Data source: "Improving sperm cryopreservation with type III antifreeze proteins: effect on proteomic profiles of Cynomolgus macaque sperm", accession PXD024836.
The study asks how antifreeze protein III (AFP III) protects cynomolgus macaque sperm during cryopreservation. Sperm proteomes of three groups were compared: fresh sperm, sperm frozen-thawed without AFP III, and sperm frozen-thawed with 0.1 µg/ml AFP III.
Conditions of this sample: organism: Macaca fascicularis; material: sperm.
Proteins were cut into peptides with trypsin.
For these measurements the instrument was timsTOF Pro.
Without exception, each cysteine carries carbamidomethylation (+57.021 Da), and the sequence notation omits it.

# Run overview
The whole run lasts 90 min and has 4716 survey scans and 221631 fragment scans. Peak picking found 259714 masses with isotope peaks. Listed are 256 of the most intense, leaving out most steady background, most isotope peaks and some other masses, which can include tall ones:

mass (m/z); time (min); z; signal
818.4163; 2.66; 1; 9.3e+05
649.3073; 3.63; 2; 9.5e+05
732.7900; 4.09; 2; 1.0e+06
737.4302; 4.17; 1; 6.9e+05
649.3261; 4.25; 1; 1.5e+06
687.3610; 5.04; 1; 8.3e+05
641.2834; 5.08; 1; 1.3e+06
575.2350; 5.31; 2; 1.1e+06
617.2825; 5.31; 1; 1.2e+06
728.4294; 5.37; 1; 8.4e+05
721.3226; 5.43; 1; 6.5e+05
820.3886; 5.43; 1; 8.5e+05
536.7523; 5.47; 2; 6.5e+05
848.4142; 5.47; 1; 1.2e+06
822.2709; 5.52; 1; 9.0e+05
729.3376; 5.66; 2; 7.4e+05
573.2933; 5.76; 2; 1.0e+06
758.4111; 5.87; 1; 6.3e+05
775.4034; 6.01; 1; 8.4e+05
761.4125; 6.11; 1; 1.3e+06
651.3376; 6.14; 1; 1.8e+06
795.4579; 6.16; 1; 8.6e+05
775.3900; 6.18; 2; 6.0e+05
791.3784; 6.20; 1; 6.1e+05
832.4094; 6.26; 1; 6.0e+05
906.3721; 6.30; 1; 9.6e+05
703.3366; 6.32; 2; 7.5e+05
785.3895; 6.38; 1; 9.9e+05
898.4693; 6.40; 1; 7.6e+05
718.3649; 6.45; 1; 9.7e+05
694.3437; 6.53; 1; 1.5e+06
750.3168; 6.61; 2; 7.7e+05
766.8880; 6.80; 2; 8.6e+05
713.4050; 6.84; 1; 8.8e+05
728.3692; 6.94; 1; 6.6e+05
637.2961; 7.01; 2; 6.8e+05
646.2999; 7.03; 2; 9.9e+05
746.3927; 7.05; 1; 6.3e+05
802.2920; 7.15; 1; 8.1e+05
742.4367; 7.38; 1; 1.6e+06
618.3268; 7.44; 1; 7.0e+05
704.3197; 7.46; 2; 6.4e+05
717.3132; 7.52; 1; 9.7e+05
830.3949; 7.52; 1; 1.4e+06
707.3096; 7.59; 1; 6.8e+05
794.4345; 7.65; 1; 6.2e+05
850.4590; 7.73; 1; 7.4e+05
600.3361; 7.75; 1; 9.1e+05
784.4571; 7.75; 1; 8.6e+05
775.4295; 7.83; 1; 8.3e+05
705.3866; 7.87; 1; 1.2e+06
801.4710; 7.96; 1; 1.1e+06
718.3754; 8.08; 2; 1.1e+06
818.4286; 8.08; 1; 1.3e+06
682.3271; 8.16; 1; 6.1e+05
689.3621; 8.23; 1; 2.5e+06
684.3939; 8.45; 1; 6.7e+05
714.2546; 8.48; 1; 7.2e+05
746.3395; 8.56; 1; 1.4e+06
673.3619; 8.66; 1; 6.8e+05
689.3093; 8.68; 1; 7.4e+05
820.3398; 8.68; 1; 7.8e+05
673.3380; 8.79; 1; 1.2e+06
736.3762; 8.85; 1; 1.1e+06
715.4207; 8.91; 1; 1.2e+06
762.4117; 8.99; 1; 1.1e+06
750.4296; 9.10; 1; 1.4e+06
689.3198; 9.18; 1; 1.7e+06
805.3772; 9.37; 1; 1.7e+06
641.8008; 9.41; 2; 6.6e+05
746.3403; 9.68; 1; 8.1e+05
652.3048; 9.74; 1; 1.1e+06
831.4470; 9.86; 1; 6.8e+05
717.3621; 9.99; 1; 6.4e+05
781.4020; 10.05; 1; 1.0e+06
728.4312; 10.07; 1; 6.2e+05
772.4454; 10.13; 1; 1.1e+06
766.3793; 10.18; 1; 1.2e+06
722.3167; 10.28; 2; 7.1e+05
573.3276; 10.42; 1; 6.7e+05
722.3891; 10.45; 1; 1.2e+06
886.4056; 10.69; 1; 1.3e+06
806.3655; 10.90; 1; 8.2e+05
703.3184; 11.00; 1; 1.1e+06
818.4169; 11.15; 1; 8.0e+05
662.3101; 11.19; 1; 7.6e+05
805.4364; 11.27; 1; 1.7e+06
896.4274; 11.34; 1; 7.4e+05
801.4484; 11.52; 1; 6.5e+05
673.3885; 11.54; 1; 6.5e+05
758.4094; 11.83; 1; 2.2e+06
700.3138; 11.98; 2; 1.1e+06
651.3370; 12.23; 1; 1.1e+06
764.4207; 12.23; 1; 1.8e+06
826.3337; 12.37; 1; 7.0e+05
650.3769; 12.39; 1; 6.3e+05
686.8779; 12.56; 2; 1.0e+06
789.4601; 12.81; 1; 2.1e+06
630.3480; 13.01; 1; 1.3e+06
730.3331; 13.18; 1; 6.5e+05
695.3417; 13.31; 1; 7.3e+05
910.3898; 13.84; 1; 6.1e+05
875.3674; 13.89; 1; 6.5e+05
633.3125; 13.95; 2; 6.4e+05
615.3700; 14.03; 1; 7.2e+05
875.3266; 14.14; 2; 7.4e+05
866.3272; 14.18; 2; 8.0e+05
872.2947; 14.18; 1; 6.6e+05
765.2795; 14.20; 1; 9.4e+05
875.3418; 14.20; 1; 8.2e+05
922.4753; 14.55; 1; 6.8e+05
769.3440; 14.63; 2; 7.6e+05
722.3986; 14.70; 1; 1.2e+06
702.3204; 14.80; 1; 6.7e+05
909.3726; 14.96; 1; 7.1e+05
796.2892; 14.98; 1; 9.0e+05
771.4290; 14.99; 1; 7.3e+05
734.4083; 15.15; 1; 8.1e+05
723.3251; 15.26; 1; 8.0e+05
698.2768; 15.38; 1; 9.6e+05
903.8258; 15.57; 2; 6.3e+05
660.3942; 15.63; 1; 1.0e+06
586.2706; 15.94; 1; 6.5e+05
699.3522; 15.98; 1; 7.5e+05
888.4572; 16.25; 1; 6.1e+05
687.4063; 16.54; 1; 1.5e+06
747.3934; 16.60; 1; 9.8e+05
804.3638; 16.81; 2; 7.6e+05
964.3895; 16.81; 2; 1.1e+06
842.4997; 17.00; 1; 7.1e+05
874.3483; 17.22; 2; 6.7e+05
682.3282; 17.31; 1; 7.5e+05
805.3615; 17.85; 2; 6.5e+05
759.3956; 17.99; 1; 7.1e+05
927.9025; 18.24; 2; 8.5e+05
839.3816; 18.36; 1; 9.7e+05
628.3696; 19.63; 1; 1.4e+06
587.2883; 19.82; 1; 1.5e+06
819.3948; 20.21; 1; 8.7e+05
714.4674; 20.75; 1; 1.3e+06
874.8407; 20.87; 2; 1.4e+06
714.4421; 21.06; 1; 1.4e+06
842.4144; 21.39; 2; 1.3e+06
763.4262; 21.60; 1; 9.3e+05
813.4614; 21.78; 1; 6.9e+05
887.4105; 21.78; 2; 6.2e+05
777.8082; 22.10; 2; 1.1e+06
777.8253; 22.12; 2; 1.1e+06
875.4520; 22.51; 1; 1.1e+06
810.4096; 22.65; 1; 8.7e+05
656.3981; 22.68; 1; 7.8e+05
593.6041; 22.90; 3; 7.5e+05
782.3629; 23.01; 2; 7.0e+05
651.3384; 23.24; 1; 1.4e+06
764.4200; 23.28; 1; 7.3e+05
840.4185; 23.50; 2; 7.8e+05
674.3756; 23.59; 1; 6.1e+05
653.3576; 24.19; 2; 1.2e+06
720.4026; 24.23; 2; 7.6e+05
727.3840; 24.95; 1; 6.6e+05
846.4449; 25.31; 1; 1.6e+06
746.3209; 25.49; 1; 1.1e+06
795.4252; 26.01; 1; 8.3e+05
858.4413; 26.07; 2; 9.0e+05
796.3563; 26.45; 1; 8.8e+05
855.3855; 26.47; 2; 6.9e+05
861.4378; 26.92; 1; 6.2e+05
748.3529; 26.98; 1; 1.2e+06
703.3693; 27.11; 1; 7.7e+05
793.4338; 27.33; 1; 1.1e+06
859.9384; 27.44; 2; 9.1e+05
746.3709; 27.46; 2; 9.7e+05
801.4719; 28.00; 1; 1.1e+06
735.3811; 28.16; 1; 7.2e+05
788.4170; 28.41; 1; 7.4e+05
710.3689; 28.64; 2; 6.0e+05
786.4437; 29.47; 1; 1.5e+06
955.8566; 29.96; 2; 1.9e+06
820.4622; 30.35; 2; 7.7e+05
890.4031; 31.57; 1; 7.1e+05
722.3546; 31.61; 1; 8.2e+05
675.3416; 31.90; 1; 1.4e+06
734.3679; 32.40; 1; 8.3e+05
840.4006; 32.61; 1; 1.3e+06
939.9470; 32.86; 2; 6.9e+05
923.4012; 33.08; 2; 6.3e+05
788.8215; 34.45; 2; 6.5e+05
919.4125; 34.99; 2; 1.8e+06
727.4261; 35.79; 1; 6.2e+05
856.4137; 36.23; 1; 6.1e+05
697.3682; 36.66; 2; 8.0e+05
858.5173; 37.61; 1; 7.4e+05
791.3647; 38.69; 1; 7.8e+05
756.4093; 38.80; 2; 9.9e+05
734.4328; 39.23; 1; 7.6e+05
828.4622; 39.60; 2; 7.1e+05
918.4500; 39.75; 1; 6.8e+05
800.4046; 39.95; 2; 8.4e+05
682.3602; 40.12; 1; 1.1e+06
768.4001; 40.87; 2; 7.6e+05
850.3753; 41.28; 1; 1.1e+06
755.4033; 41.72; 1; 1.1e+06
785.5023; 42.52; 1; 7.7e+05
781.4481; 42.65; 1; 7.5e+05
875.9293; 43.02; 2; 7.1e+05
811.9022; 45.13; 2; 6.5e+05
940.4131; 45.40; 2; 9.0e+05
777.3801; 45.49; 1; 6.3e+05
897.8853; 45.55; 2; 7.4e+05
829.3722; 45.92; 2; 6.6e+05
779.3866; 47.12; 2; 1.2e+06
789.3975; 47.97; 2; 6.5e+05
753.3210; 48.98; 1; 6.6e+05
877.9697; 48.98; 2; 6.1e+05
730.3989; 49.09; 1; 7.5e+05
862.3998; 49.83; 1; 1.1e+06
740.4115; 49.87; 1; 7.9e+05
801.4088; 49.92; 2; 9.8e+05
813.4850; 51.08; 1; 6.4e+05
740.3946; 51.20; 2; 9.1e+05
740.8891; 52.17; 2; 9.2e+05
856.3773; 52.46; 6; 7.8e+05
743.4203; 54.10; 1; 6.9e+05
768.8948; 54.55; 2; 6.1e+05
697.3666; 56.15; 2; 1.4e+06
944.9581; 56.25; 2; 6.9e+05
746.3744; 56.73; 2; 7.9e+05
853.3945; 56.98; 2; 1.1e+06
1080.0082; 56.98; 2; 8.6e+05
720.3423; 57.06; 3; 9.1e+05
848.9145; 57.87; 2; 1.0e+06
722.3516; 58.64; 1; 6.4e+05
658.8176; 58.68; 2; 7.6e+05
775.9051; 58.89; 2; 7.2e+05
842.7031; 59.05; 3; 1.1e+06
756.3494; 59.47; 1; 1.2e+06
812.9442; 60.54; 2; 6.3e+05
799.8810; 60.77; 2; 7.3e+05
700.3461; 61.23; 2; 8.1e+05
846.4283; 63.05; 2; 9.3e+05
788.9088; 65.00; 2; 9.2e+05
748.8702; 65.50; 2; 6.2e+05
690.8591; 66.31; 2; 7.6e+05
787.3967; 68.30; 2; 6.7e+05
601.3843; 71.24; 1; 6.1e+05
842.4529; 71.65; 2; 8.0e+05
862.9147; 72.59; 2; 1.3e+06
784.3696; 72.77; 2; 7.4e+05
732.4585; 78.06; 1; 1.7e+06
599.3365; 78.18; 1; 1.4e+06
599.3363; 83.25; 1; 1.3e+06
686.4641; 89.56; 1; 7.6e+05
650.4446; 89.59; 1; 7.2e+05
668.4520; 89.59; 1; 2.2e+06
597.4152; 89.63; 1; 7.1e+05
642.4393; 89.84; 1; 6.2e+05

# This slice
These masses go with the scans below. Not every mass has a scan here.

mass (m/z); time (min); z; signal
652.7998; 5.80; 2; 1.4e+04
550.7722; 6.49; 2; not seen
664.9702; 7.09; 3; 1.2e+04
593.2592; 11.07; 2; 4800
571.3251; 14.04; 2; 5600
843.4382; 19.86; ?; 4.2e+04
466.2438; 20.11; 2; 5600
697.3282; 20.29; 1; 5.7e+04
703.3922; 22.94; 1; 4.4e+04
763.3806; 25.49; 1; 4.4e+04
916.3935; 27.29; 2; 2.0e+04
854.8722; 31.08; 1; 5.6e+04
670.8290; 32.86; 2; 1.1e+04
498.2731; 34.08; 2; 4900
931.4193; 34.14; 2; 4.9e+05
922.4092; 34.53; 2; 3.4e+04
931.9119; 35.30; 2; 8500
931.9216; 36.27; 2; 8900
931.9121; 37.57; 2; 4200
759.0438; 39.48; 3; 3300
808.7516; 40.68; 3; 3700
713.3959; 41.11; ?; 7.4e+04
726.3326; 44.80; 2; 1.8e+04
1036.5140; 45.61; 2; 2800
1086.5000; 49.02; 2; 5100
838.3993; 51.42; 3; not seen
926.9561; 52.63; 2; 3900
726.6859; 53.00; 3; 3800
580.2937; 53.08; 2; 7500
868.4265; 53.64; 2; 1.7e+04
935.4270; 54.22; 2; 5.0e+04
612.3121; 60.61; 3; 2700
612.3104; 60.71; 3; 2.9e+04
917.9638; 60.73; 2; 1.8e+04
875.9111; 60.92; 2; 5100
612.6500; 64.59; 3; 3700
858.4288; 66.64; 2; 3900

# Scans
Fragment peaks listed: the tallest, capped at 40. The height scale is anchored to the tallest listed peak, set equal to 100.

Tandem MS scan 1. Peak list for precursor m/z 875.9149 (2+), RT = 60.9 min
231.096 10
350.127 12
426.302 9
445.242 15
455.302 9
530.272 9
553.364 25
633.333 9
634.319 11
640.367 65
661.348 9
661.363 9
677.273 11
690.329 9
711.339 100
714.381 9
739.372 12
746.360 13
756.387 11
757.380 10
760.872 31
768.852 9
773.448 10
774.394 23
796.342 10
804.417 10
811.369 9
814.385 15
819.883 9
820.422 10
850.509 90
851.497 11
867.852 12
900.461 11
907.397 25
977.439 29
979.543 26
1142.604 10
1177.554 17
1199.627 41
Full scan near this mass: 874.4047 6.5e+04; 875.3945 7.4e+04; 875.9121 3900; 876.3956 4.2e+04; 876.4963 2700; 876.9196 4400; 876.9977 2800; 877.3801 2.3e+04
Potential peptides:
1. TEVPFSIATDNLQCR [medium]
Peak labels: b2 = 231.096, internal PFSI = 445.242, y5 = 690.329, y12++ = 711.339, b7-H2O = 756.387, y13++ = 760.872, b7 = 774.394, y8 = 977.439, y10 = 1177.554

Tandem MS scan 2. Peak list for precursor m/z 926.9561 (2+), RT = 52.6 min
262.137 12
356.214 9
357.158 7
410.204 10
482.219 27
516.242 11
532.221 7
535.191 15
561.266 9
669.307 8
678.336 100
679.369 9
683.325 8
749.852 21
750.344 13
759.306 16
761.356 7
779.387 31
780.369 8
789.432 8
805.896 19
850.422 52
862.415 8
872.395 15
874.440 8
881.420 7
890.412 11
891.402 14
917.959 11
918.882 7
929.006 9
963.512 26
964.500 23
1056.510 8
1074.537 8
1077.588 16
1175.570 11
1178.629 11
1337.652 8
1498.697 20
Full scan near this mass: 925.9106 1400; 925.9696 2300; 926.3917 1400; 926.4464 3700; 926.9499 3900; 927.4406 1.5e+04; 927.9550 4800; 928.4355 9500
Potential peptides:
1. EIICCTLIATPVGYDK [high]
Peak labels: y2 = 262.137, b3 = 356.214, y4 = 482.219, b4 = 516.242, internal ICCT = 535.191, y6 = 678.336, b6-H2O = 759.306, y7 = 779.387, y14++ = 805.896, y8 = 850.422, b7-H2O = 872.395, b7 = 890.412, parent-H2O++ = 917.959, y9 = 963.512, b9-H2O = 1056.510, b9 = 1074.537, b10 = 1175.570, y12 = 1337.652

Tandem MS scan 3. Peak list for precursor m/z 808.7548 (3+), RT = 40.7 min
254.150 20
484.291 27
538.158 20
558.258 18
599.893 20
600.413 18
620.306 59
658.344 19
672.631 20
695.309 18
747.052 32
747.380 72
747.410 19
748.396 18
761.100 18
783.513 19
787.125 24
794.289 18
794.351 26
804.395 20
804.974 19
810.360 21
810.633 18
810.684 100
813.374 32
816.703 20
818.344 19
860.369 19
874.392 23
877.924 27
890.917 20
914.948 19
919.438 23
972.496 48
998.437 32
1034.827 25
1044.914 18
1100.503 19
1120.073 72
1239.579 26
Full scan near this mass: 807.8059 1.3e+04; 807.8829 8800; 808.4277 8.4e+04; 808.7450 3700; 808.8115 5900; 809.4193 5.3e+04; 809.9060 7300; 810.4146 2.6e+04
Potential peptides:
1. GKPSILYQQGLPDSHLTEEALK [low]
Peak labels: y11++ = 620.306, y16++ = 914.948, y20++ = 1120.073

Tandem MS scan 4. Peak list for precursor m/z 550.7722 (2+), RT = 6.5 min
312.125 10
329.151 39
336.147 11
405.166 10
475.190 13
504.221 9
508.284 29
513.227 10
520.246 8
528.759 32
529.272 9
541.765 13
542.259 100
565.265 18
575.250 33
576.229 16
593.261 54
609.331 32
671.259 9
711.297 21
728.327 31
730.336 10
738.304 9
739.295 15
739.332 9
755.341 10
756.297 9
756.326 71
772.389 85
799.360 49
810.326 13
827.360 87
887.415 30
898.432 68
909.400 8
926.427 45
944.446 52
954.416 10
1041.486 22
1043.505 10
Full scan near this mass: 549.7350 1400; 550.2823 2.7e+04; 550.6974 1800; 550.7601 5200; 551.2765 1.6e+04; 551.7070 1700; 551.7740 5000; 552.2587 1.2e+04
Potential peptides:
1. RGDYTYAVR [high]
Peak labels: b3-NH3 = 312.125, b3 = 329.151, b4-NH3 = 475.190, y4 = 508.284, parent-H2O++ = 541.765, parent-NH3++ = 542.259, a5 = 565.265, b5-H2O = 575.250, b5-NH3 = 576.229, b5 = 593.261, y5 = 609.331, a6 = 728.327, b6-H2O = 738.304, b6-NH3 = 739.295, b6 = 756.326, y6 = 772.389, a7 = 799.360, b7-NH3 = 810.326, b7 = 827.360, y7 = 887.415, a8 = 898.432, b8-NH3 = 909.400, b8 = 926.427, y8 = 944.446

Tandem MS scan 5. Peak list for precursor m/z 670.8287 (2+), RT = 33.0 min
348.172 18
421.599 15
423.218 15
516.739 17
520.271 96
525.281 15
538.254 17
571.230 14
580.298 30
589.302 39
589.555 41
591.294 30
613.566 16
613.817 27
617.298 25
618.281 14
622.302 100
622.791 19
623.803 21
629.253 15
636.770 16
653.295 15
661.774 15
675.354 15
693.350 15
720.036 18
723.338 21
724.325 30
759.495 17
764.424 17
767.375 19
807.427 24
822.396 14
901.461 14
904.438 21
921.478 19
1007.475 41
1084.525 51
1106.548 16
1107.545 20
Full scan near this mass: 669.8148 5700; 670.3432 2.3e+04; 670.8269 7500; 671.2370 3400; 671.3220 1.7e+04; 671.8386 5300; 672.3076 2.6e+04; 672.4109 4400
Potential peptides:
1. PHVDSVWPFEK [high]
Peak labels: y3 = 423.218, y4 = 520.271, b6-H2O = 617.298, y10++ = 622.302, y8 = 1007.475, y9 = 1106.548, y9 13C = 1107.545

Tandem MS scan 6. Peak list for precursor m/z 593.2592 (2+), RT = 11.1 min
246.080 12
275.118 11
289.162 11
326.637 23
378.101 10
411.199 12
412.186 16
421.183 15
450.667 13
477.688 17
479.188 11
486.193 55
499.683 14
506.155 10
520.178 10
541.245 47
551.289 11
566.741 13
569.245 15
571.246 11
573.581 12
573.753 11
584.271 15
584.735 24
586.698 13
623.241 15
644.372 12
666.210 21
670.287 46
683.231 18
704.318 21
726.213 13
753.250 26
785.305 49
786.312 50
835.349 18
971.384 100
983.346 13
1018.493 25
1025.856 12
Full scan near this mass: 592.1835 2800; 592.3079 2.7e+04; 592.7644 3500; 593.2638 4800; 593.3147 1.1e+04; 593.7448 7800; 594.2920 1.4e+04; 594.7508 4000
Potential peptides:
1. TIWDEHDNR [high]
Peak labels: y2 = 289.162, y5-H2O++ = 326.637, y7-NH3++ = 477.688, y7++ = 486.193, y4 = 541.245, parent-H2O++ = 584.271, y5 = 670.287, y6 = 785.305, y6 13C = 786.312, y7 = 971.384

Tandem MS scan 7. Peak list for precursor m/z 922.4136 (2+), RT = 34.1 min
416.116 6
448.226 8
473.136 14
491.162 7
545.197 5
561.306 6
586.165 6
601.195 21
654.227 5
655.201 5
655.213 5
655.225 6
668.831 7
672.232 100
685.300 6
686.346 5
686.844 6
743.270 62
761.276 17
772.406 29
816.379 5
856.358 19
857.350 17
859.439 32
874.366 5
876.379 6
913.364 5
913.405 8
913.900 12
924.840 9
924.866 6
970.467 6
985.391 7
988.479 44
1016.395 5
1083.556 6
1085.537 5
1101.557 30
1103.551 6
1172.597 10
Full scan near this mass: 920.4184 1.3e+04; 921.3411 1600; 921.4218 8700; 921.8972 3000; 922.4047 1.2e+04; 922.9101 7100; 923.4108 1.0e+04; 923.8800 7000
Potential peptides:
1. (-18.01)-ESCGGQAAIESPNLCLR [medium]
Peak labels: b4 = 416.116, y3 = 448.226, b5 = 473.136, y4 = 561.306, b6 = 601.195, b7-H2O = 654.227, b7-NH3 = 655.213, b7 = 672.232, y12++ = 686.346, y12++ 13C = 686.844, b8 = 743.270, y6 = 772.406, b9 = 856.358, y7 = 859.439, parent-H2O++ = 913.405, parent-NH3++ = 913.900, y8-H2O = 970.467, b10 = 985.391, y8 = 988.479, y9-H2O = 1083.556, y9 = 1101.557, y10 = 1172.597

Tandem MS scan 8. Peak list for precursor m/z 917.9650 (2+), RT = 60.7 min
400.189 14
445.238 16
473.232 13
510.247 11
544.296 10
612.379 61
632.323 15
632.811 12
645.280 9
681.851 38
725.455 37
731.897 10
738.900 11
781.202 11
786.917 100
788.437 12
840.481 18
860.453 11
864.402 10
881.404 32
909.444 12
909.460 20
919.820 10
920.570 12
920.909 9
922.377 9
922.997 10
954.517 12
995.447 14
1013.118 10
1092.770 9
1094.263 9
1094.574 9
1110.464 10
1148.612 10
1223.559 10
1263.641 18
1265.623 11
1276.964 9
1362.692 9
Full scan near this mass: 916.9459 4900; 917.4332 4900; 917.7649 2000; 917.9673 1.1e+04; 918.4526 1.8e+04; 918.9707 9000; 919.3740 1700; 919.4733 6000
Potential peptides:
1. DFPLVDGHNDLPQVLR [high]
Peak labels: a4 = 445.238, b4 = 473.232, y5 = 612.379, y11++ = 632.323, y12++ = 681.851, y6 = 725.455, y14++ = 786.917, y7 = 840.481, y15++ = 860.453, b8 = 881.404, parent-NH3++ = 909.460, y8 = 954.517, b9 = 995.447, b10 = 1110.464, y10 = 1148.612, b11 = 1223.559, y11 = 1263.641, y12 = 1362.692

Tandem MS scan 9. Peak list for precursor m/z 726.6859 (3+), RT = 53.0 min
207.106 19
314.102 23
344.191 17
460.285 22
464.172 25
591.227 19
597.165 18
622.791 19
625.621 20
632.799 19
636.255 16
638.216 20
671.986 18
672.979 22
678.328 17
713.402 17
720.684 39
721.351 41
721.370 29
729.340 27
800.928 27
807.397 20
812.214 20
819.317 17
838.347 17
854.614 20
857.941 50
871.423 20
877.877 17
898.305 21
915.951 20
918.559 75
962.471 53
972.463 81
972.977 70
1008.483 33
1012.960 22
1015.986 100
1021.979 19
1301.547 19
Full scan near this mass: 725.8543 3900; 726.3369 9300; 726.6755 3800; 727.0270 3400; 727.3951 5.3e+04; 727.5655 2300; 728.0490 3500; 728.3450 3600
Potential peptides:
1. FSNDDSSTYDKPITFLSLK [low]
Peak labels: b4 = 464.172, y12++ = 713.402, parent-H2O+++ = 720.684, y15++ = 857.941, y8 = 918.559, y17++ = 972.463, y18++ = 1015.986

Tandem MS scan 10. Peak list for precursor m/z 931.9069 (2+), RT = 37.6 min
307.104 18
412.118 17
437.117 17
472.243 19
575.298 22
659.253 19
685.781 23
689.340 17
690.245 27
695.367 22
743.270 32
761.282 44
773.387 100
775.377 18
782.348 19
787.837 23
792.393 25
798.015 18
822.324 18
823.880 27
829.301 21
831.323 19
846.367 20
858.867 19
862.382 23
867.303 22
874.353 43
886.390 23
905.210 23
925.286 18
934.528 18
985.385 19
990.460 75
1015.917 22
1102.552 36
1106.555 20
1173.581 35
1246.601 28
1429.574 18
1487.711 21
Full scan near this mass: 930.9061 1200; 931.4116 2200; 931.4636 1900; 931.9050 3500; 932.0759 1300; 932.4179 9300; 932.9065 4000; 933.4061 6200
Potential peptides:
1. ESCGGQAAIESPN(+0.98)LCLR [very low]
Peak labels: b7 = 690.245, b8-H2O = 743.270, b8 = 761.282, y6 = 773.387, y15++ = 823.880, a9 = 846.367, y16-NH3++ = 858.867, b9 = 874.353, b10-H2O = 985.385, y9 = 1102.552, y10 = 1173.581

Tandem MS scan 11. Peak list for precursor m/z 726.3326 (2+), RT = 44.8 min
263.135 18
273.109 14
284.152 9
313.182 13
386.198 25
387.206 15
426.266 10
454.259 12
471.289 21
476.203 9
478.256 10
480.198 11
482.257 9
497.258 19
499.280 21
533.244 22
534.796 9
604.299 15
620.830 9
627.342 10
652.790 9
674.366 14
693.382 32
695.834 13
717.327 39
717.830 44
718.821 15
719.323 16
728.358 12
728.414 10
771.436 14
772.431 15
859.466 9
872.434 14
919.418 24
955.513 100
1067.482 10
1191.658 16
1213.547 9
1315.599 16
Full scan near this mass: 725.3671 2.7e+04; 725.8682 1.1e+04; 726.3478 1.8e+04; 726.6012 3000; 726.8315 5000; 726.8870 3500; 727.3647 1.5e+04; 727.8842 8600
Potential peptides:
1. HTFFWEGLDGSR [medium]
Peak labels: b4 = 533.244, y6 = 604.299, parent-H2O++ = 717.327, parent-H2O++ 13C = 717.830, b5 = 719.323, y8 = 919.418, y10 = 1213.547

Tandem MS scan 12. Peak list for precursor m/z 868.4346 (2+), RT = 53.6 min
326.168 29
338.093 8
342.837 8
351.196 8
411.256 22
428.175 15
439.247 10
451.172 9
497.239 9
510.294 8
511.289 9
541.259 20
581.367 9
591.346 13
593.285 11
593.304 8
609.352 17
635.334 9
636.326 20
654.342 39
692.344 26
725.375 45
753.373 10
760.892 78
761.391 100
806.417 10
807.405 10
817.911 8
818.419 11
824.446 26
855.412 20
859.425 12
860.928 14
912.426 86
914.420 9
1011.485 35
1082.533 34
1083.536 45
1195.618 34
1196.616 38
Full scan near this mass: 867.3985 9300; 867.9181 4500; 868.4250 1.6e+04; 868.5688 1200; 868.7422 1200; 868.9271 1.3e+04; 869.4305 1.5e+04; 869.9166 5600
Potential peptides:
1. TNPDLLAVGYGHFGFK [high]
Peak labels: internal PDL = 326.168, y3 = 351.196, b4 = 428.175, b5 = 541.259, internal PDLLAV = 609.352, y5 = 635.334, b6-H2O = 636.326, b6 = 654.342, y6 = 692.344, b7 = 725.375, y14++ = 760.892, y14++ 13C = 761.391, b8-NH3 = 807.405, y15++ = 817.911, y15++ 13C = 818.419, b8 = 824.446, y7 = 855.412, parent-H2O++ = 859.425, y8 = 912.426, y9 = 1011.485, y10 = 1082.533, b11-H2O = 1083.536, y11 = 1195.618, y11 13C = 1196.616

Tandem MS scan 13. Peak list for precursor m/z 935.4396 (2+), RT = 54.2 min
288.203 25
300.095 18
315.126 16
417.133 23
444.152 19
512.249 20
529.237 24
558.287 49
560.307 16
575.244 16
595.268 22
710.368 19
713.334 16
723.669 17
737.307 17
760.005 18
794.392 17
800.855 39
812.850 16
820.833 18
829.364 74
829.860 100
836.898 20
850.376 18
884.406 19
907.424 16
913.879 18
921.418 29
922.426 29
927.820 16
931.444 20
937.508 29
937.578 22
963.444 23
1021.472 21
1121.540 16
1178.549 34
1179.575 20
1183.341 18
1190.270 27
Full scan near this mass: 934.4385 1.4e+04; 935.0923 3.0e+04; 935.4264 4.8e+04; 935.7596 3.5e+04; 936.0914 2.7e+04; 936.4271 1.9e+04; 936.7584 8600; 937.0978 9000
Potential peptides:
1. VIGN(+0.98)GSYGTVYEAFYTK [medium]
Peak labels: y4 = 558.287, y14++ = 800.855, y15++ = 829.364, y15++ 13C = 829.860, y7 = 921.418, y7 13C = 922.426, b10-H2O = 931.444, y9 = 1121.540, y10 = 1178.549

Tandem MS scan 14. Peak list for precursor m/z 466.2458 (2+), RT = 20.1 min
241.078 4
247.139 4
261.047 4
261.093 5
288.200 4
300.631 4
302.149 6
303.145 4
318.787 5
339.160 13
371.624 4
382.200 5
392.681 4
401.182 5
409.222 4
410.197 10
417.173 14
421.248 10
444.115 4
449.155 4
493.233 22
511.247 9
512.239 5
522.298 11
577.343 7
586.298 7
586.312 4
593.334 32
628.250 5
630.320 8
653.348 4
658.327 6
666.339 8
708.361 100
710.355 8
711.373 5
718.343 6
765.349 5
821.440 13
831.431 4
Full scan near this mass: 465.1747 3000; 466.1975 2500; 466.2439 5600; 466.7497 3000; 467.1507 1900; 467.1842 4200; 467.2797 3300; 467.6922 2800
Potential peptides: no confident match

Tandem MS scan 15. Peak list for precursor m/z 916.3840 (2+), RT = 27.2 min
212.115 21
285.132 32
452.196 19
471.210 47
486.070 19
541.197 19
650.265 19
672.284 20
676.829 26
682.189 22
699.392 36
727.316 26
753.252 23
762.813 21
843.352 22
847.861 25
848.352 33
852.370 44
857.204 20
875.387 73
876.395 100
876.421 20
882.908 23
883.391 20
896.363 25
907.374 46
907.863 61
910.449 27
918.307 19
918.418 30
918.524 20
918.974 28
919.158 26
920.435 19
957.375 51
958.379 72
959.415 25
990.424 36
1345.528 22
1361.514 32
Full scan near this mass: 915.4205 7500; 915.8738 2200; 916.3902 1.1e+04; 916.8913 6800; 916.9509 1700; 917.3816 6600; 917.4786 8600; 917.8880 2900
Potential peptides:
1. HFWQQDDPQSSWDR [fairly high]
Peak labels: b2 = 285.132, b3 = 471.210, y11-H2O++ = 672.284, b5 = 727.316, b12-H2O++ = 762.813, y13++ = 847.861, y7 = 875.387, parent-H2O++ = 907.374, parent-NH3++ = 907.863, b7 = 957.375, y8 = 990.424

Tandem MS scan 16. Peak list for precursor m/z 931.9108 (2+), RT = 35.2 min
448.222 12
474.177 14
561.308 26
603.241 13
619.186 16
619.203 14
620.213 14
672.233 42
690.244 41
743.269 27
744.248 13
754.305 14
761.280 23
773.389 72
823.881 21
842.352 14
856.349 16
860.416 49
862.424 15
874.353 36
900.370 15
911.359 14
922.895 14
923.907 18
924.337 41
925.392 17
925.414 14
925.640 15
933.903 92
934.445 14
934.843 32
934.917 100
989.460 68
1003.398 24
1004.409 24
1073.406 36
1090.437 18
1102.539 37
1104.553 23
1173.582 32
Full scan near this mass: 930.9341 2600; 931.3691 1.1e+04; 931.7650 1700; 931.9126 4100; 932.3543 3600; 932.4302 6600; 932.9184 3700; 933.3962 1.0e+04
Potential peptides:
1. ESCGGQAAIESPN(+0.98)LCLR [fairly high]
Peak labels: y3 = 448.222, y4 = 561.308, b6 = 619.203, b7-H2O = 672.233, b7 = 690.244, b8-H2O = 743.269, b8-NH3 = 744.248, b8 = 761.280, y6 = 773.389, y15++ = 823.881, b9-H2O = 856.349, y7 = 860.416, b9 = 874.353, parent-H2O++ = 922.895, y8 = 989.460, b10 = 1003.398, b10 13C = 1004.409, b11-NH3 = 1073.406, b11 = 1090.437, y9 = 1102.539, y10 = 1173.582

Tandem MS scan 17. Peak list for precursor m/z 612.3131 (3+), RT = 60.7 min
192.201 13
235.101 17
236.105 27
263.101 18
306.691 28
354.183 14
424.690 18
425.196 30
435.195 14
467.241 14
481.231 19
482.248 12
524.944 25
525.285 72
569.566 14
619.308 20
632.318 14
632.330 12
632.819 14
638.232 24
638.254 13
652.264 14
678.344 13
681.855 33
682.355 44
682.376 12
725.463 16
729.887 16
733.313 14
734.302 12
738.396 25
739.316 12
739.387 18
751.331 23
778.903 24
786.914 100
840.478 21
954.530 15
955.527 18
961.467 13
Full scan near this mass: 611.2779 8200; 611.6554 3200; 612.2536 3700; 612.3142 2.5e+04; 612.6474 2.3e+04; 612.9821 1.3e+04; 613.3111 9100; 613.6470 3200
Same neutral mass as scan 8, at another charge and at about the same time. The peaks in common include that scan's y6, y7, y8, y11++, y12++ and y14++.
Potential peptides:
1. DFPLVDGHNDLPQVLR [high]
Peak labels: b2 = 263.101, y5++ = 306.691, y11++ = 632.330, y12++ = 681.855, y12++ 13C = 682.355, y6 = 725.463, y13-NH3++ = 729.887, y13++ = 738.396, y14++ = 786.914, y7 = 840.478, y8 = 954.530, y8 13C = 955.527

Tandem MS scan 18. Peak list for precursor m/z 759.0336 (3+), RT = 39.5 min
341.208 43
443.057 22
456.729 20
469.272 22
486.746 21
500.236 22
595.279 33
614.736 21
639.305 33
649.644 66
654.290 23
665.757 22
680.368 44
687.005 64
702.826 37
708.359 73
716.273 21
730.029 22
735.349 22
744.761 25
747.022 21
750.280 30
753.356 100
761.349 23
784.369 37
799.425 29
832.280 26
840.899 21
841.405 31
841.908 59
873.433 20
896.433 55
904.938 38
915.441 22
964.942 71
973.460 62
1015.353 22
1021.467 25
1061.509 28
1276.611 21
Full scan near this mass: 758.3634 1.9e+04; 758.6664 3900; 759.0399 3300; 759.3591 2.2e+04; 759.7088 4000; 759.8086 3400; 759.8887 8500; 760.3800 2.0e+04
Potential peptides:
1. SELHQLYQSQFN(+0.98)HLDSLSK [fairly high]
2. SELHQLYQSQ(+0.98)FNHLDSLSK [very low]
The peaks do not settle the modification site.
Peak labels, assuming the first: b8++ = 500.236, b5 = 595.279, a6 = 680.368, y17+++ = 687.005, y12++ = 702.826, b6 = 708.359, parent-NH3+++ = 753.356, y13++ = 784.369, y7 = 799.425, y14++ = 840.899, y14++ 13C = 841.405, y14++ 13C2 = 841.908, y8-H2O = 896.433, y15++ = 904.938, b16++ = 964.942, y16++ = 973.460, b17++ = 1021.467, y9 = 1061.509, y11 = 1276.611

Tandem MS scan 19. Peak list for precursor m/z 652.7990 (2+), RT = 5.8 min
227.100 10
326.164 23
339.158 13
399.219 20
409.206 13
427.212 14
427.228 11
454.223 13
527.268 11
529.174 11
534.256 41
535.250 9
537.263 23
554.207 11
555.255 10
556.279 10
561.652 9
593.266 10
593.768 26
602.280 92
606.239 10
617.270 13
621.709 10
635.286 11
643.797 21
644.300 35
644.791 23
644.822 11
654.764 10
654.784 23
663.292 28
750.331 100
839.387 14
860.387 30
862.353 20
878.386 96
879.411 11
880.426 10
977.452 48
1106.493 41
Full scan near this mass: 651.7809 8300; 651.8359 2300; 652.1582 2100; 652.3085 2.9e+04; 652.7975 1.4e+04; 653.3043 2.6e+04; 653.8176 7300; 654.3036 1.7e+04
Potential peptides:
1. TPEVQSEQSSGR [high]
Peak labels: internal PE = 227.100, a4 = 399.219, b4-H2O = 409.206, b4 = 427.212, internal PEVQ = 454.223, y5 = 534.256, b5-H2O = 537.263, y11-H2O++ = 593.266, y11-NH3++ = 593.768, y11++ = 602.280, parent-H2O++ = 643.797, y6 = 663.292, y7 = 750.331, y8 = 878.386, y9 = 977.452, y10 = 1106.493

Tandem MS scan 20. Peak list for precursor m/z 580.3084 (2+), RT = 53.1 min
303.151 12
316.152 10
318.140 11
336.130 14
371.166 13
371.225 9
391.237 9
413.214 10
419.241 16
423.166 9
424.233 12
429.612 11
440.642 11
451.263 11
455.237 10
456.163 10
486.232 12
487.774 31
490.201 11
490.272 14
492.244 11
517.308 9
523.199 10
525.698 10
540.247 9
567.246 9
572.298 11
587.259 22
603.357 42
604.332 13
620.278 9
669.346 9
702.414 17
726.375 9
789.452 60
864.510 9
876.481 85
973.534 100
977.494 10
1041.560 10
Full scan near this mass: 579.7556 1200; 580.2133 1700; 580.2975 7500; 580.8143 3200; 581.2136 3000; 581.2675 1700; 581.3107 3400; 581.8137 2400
Potential peptides:
1. WPSSVLAFPR [high]
Peak labels: b3 = 371.166, internal SVLA = 371.225, y4 = 490.272, y5 = 603.357, y7 = 789.452, y8 = 876.481, y9 = 973.534

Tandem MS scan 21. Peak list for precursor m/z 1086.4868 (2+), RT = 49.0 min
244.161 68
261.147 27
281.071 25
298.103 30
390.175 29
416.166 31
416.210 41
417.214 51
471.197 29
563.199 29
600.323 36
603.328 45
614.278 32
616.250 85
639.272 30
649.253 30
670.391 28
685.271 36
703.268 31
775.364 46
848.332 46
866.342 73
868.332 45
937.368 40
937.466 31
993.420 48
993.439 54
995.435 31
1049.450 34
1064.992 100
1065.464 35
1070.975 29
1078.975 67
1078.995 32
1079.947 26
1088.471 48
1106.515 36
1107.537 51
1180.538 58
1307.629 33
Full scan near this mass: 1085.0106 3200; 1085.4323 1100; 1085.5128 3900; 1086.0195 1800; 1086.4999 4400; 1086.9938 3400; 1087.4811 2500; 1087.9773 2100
Potential peptides:
1. AQDTAESYSLISMK(+43.01)GMGDPK [low]
Peak labels: y2 = 244.161, b3-NH3 = 298.103, internal SMK(+43.01) = 390.175, b4 = 416.166, y4 = 416.210, b6 = 616.250, b7-H2O = 685.271, b7 = 703.268, y7 = 775.364, b8-H2O = 848.332, b8 = 866.342, y9 = 993.439, y10 = 1106.515

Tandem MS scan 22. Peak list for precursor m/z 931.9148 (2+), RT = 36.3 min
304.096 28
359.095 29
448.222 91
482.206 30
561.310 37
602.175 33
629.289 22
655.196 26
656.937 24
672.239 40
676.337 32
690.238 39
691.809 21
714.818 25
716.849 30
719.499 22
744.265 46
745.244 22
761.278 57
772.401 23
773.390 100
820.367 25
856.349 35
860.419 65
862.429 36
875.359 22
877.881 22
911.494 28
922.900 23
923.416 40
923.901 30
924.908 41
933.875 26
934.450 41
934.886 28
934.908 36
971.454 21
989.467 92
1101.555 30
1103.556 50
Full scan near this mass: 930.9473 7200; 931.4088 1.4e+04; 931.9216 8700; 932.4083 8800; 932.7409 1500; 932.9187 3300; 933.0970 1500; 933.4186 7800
Same precursor as scan 16. The peaks in common include that scan's b7, b8, y3, y4, y6, y7 and y8.
Potential peptides:
1. ESCGGQAAIESPN(+0.98)LCLR [fairly high]
Peak labels: b3-H2O = 359.095, y3 = 448.222, y4 = 561.310, b6-NH3 = 602.175, b7-H2O = 672.239, y5 = 676.337, b7 = 690.238, b8 = 761.278, y6 = 773.390, b9-H2O = 856.349, y7 = 860.419, parent-H2O++ = 922.900, y8-H2O = 971.454, y8 = 989.467

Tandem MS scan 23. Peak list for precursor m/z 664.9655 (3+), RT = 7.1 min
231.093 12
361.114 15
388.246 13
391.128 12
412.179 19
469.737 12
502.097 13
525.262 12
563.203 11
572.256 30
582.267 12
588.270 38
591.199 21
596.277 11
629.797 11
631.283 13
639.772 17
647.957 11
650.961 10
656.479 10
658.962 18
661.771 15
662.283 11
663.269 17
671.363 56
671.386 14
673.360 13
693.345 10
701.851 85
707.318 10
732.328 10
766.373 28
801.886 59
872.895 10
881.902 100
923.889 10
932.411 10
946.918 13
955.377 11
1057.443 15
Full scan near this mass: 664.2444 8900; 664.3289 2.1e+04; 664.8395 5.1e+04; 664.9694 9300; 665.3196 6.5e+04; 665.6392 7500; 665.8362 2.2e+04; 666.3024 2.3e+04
Potential peptides:
1. TECAEPPRDEHPADGALK [fairly high]
Peak labels: b2 = 231.093, internal ECA = 361.114, y4 = 388.246, b3 = 391.128, internal PADGA = 412.179, internal PADGAL = 525.262, a5 = 563.203, y16+++ = 588.270, b5 = 591.199, y11-NH3++ = 596.277, y17+++ = 631.283, parent-H2O+++ = 658.962, b11++ = 661.771, y7 = 671.363, y13-NH3++ = 693.345, y13++ = 701.851, internal PPRDEH = 732.328, y14++ = 766.373, y15++ = 801.886, y16-H2O++ = 872.895, y16++ = 881.902, b17++ = 923.889

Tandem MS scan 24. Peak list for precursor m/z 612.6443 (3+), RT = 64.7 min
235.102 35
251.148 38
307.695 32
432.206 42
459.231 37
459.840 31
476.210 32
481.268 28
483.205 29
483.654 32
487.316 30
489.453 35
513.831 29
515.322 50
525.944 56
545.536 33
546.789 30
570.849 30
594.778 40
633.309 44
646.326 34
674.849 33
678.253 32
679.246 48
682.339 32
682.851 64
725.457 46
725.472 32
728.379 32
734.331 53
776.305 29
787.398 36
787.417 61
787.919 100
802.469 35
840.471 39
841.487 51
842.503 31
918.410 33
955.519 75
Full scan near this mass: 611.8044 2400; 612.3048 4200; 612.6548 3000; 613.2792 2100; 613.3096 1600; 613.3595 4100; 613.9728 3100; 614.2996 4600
Compared with scan 17, the neutral mass is about 0.99 Da heavier. Recurring here: that scan's y6. Moved by the same mass, divided by the ion's charge: that scan's y8 to 955.519, y12++ to 682.339, y14++ to 787.417.
Potential peptides:
1. DFPLVDGHN(+0.98)DLPQVLR [low]
Peak labels: a2 = 235.102, b8-H2O++ = 432.206, y4 = 515.322, y9++ = 546.789, y12++ = 682.339, y6 = 725.472, y14++ = 787.417, y14++ 13C = 787.919, y8 = 955.519

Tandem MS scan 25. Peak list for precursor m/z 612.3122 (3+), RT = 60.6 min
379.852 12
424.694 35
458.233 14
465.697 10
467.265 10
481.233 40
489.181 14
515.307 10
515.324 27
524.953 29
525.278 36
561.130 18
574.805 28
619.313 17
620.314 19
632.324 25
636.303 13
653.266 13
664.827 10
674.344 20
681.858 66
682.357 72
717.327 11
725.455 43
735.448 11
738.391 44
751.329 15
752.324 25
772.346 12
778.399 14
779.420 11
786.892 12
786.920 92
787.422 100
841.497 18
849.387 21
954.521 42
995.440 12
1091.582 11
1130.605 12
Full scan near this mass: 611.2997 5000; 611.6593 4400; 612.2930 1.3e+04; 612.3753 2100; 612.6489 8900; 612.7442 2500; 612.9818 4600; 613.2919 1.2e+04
Same neutral mass as scan 8, at another charge and at about the same time. Recurring here: that scan's b9, y6, y8, y11++, y12++ and y14++.
Potential peptides:
1. DFPLVDGHNDLPQVLR [high]
Peak labels: y4 = 515.324, y10++ = 574.805, internal PLVDGH = 619.313, y11++ = 632.324, y12++ = 681.858, y12++ 13C = 682.357, y6 = 725.455, y13++ = 738.391, y14-NH3++ = 778.399, y14++ = 786.920, y14++ 13C = 787.422, y8 = 954.521, b9 = 995.440, y9 = 1091.582, y10-H2O = 1130.605

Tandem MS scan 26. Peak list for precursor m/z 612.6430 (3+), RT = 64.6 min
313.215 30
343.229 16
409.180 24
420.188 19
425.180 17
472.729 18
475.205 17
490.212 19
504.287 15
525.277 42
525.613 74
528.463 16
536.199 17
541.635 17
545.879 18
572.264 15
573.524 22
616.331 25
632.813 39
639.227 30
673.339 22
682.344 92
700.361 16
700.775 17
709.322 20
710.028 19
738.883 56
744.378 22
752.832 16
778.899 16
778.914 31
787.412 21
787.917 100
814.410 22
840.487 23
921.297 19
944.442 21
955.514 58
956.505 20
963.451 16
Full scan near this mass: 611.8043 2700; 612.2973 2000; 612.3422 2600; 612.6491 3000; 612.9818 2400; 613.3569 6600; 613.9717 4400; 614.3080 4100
Compared with scan 17, the neutral mass is about 0.99 Da heavier. Shared peaks include scan 17's y7. Moved by the same mass, divided by the ion's charge: that scan's y8 to 955.514, y11++ to 632.813, y12++ to 682.344, y13++ to 738.883, y14++ to 787.412.
Potential peptides:
1. DFPLVDGHN(+0.98)DLPQVLR [fairly high]
Peak labels: internal VDGH = 409.180, b9-NH3++ = 490.212, y14+++ = 525.277, y14+++ 13C = 525.613, y11++ = 632.813, y12-H2O++ = 673.339, y12++ = 682.344, y13++ = 738.883, y14-NH3++ = 778.899, y14++ = 787.412, y7 = 840.487, y8 = 955.514

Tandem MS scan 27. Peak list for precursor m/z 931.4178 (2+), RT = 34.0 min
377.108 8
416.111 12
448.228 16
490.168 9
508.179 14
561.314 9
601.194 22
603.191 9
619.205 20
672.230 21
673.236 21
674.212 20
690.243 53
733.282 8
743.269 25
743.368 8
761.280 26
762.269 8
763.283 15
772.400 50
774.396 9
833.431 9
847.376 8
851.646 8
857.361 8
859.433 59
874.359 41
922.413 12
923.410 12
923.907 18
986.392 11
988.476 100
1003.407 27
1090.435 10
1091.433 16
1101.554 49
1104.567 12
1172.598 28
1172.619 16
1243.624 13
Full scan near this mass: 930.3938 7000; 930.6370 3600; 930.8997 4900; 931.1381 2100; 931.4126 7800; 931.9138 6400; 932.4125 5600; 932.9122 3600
Against scan 16, the neutral mass is about 0.99 Da lighter. Recurring here: that scan's b6, b7, b8, b9, b10, b11, y3 and y4. Shifted by that mass: that scan's y6 to 772.400, y7 to 859.433, y8 to 988.476, y9 to 1101.554, y10 to 1172.598.
Potential peptides:
1. ESCGGQAAIESPNLCLR [high]
Peak labels: b3 = 377.108, y3 = 448.228, y4 = 561.314, b6-H2O = 601.194, b6 = 619.205, b7-H2O = 672.230, b7 = 690.243, a8 = 733.282, b8-H2O = 743.269, y14++ = 743.368, b8 = 761.280, y6 = 772.400, y7 = 859.433, b9 = 874.359, parent-H2O++ = 922.413, y8 = 988.476, b10 = 1003.407, b11 = 1090.435, y9 = 1101.554, y10 = 1172.598, y11 = 1243.624

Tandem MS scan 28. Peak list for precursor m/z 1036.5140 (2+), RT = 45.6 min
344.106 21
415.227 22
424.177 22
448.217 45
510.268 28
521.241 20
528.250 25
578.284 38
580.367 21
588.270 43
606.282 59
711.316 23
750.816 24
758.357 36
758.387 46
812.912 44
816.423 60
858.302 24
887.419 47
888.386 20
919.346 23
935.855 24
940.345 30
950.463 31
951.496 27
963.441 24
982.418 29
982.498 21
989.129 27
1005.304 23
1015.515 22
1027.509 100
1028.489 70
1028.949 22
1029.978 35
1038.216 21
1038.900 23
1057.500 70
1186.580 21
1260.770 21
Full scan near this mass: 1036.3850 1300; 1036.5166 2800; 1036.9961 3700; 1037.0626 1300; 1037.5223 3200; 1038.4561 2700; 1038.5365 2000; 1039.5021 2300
Potential peptides:
1. TAFQGTPLAQAVEGPSENVR [medium]
Peak labels: b4 = 448.217, b6-H2O = 588.270, b6 = 606.282, y7 = 758.387, y16++ = 812.912, b8 = 816.423, y8 = 887.419, y18++ = 950.463, b10 = 1015.515, parent-H2O++ = 1027.509

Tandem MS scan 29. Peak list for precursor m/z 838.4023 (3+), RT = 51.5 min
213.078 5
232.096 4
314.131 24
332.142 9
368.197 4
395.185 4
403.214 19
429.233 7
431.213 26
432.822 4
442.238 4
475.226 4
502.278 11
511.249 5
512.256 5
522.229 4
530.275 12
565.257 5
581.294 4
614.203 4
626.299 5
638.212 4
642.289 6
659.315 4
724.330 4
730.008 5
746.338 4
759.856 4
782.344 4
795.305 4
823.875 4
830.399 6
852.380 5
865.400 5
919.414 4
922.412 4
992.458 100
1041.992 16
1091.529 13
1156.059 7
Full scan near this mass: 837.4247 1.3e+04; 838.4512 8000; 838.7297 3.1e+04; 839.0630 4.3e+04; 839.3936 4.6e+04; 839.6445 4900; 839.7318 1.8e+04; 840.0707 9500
Potential peptides:
1. TTEVVPALDDLNSHVTCSVYHR [fairly high]
Peak labels: b3-H2O = 314.131, b3 = 332.142, a4 = 403.214, internal TEVV = 429.233, b4 = 431.213, y8++ = 511.249, b5 = 530.275, y7 = 922.412, y17++ = 992.458, y18++ = 1041.992, y19++ = 1091.529, y20++ = 1156.059

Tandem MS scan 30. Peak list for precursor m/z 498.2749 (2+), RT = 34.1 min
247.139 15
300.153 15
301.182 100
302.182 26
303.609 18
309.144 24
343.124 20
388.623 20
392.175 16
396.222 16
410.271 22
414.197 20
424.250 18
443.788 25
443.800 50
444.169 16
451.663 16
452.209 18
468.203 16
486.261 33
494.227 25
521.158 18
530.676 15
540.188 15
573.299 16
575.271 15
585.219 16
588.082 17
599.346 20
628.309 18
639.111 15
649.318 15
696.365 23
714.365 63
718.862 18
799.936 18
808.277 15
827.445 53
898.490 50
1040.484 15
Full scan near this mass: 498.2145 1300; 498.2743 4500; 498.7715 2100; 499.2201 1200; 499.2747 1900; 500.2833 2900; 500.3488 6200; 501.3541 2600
Potential peptides:
1. PALDLNAPGK [high]
Peak labels: internal ALD = 300.153, y3 = 301.182, internal LNAP = 396.222, internal DLNA = 414.197, y5 = 486.261, y6 = 599.346, y7-H2O = 696.365, y7 = 714.365, y8 = 827.445, y9 = 898.490

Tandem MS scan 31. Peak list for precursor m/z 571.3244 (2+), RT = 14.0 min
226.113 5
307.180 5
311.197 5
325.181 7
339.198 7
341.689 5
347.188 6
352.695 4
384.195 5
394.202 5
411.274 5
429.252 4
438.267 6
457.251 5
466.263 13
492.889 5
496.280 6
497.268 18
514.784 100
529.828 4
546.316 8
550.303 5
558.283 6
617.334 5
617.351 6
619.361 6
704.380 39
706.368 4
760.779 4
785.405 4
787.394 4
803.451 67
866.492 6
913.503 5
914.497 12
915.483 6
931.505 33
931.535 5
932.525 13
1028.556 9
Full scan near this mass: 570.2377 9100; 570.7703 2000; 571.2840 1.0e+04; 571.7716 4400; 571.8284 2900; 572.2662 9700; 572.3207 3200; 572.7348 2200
Potential peptides:
1. LPQVSAKAAEK [high]
Peak labels: internal PQV = 325.181, b3 = 339.198, y3 = 347.188, y7++ = 352.695, b4 = 438.267, y9-H2O++ = 457.251, y9++ = 466.263, y10++ = 514.784, y5 = 546.316, y6 = 617.351, y7 = 704.380, y8 = 803.451, b9 = 866.492, y9-H2O = 913.503, y9 = 931.505, y10 = 1028.556

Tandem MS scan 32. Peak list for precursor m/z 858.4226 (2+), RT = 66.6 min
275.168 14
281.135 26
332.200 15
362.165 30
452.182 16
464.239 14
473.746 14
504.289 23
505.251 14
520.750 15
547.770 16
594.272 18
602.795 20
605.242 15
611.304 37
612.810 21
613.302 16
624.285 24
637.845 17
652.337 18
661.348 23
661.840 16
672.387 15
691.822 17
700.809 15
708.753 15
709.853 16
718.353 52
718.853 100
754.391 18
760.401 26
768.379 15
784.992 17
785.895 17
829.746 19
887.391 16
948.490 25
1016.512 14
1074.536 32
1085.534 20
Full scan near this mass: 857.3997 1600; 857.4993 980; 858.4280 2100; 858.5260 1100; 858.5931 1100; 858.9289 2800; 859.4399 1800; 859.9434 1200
Potential peptides:
1. QLGLHPNWQFVDVY [low]
Peak labels: internal FVD = 362.165, b8++ = 473.746, b10-NH3++ = 602.795, b10++ = 611.304, b12++ = 718.353, b7 = 760.401, b9 = 1074.536

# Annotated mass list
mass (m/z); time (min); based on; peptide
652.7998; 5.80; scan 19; TPEVQSEQSSGR
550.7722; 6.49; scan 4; RGDYTYAVR
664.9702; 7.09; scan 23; TECAEPPRDEHPADGALK
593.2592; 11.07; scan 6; TIWDEHDNR
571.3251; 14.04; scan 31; LPQVSAKAAEK
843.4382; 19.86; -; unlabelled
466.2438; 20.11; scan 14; unlabelled
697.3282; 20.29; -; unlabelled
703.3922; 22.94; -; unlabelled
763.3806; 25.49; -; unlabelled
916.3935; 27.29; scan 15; HFWQQDDPQSSWDR
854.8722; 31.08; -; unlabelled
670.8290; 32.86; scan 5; PHVDSVWPFEK
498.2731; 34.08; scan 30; PALDLNAPGK
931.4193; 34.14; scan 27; ESCGGQAAIESPNLCLR
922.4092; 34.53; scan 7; (-18.01)-ESCGGQAAIESPNLCLR (uncertain)
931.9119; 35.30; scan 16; ESCGGQAAIESPN(+0.98)LCLR
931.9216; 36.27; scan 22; ESCGGQAAIESPN(+0.98)LCLR
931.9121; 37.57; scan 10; ESCGGQAAIESPN(+0.98)LCLR (only a guess)
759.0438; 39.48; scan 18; SELHQLYQSQFN(+0.98)HLDSLSK (site uncertain)
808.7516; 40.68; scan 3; GKPSILYQQGLPDSHLTEEALK (uncertain)
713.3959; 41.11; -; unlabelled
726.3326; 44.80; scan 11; HTFFWEGLDGSR (uncertain)
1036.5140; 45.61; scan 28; TAFQGTPLAQAVEGPSENVR (uncertain)
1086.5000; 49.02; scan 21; AQDTAESYSLISMK(+43.01)GMGDPK (only a guess)
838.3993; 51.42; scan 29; TTEVVPALDDLNSHVTCSVYHR
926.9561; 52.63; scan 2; EIICCTLIATPVGYDK
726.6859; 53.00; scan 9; FSNDDSSTYDKPITFLSLK (uncertain)
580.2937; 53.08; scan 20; WPSSVLAFPR
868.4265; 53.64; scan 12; TNPDLLAVGYGHFGFK
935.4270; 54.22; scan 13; VIGN(+0.98)GSYGTVYEAFYTK (uncertain)
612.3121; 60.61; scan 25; DFPLVDGHNDLPQVLR
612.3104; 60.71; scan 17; DFPLVDGHNDLPQVLR
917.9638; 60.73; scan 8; DFPLVDGHNDLPQVLR
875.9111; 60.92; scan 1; TEVPFSIATDNLQCR (uncertain)
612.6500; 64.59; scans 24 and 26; DFPLVDGHN(+0.98)DLPQVLR
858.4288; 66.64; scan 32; QLGLHPNWQFVDVY (uncertain)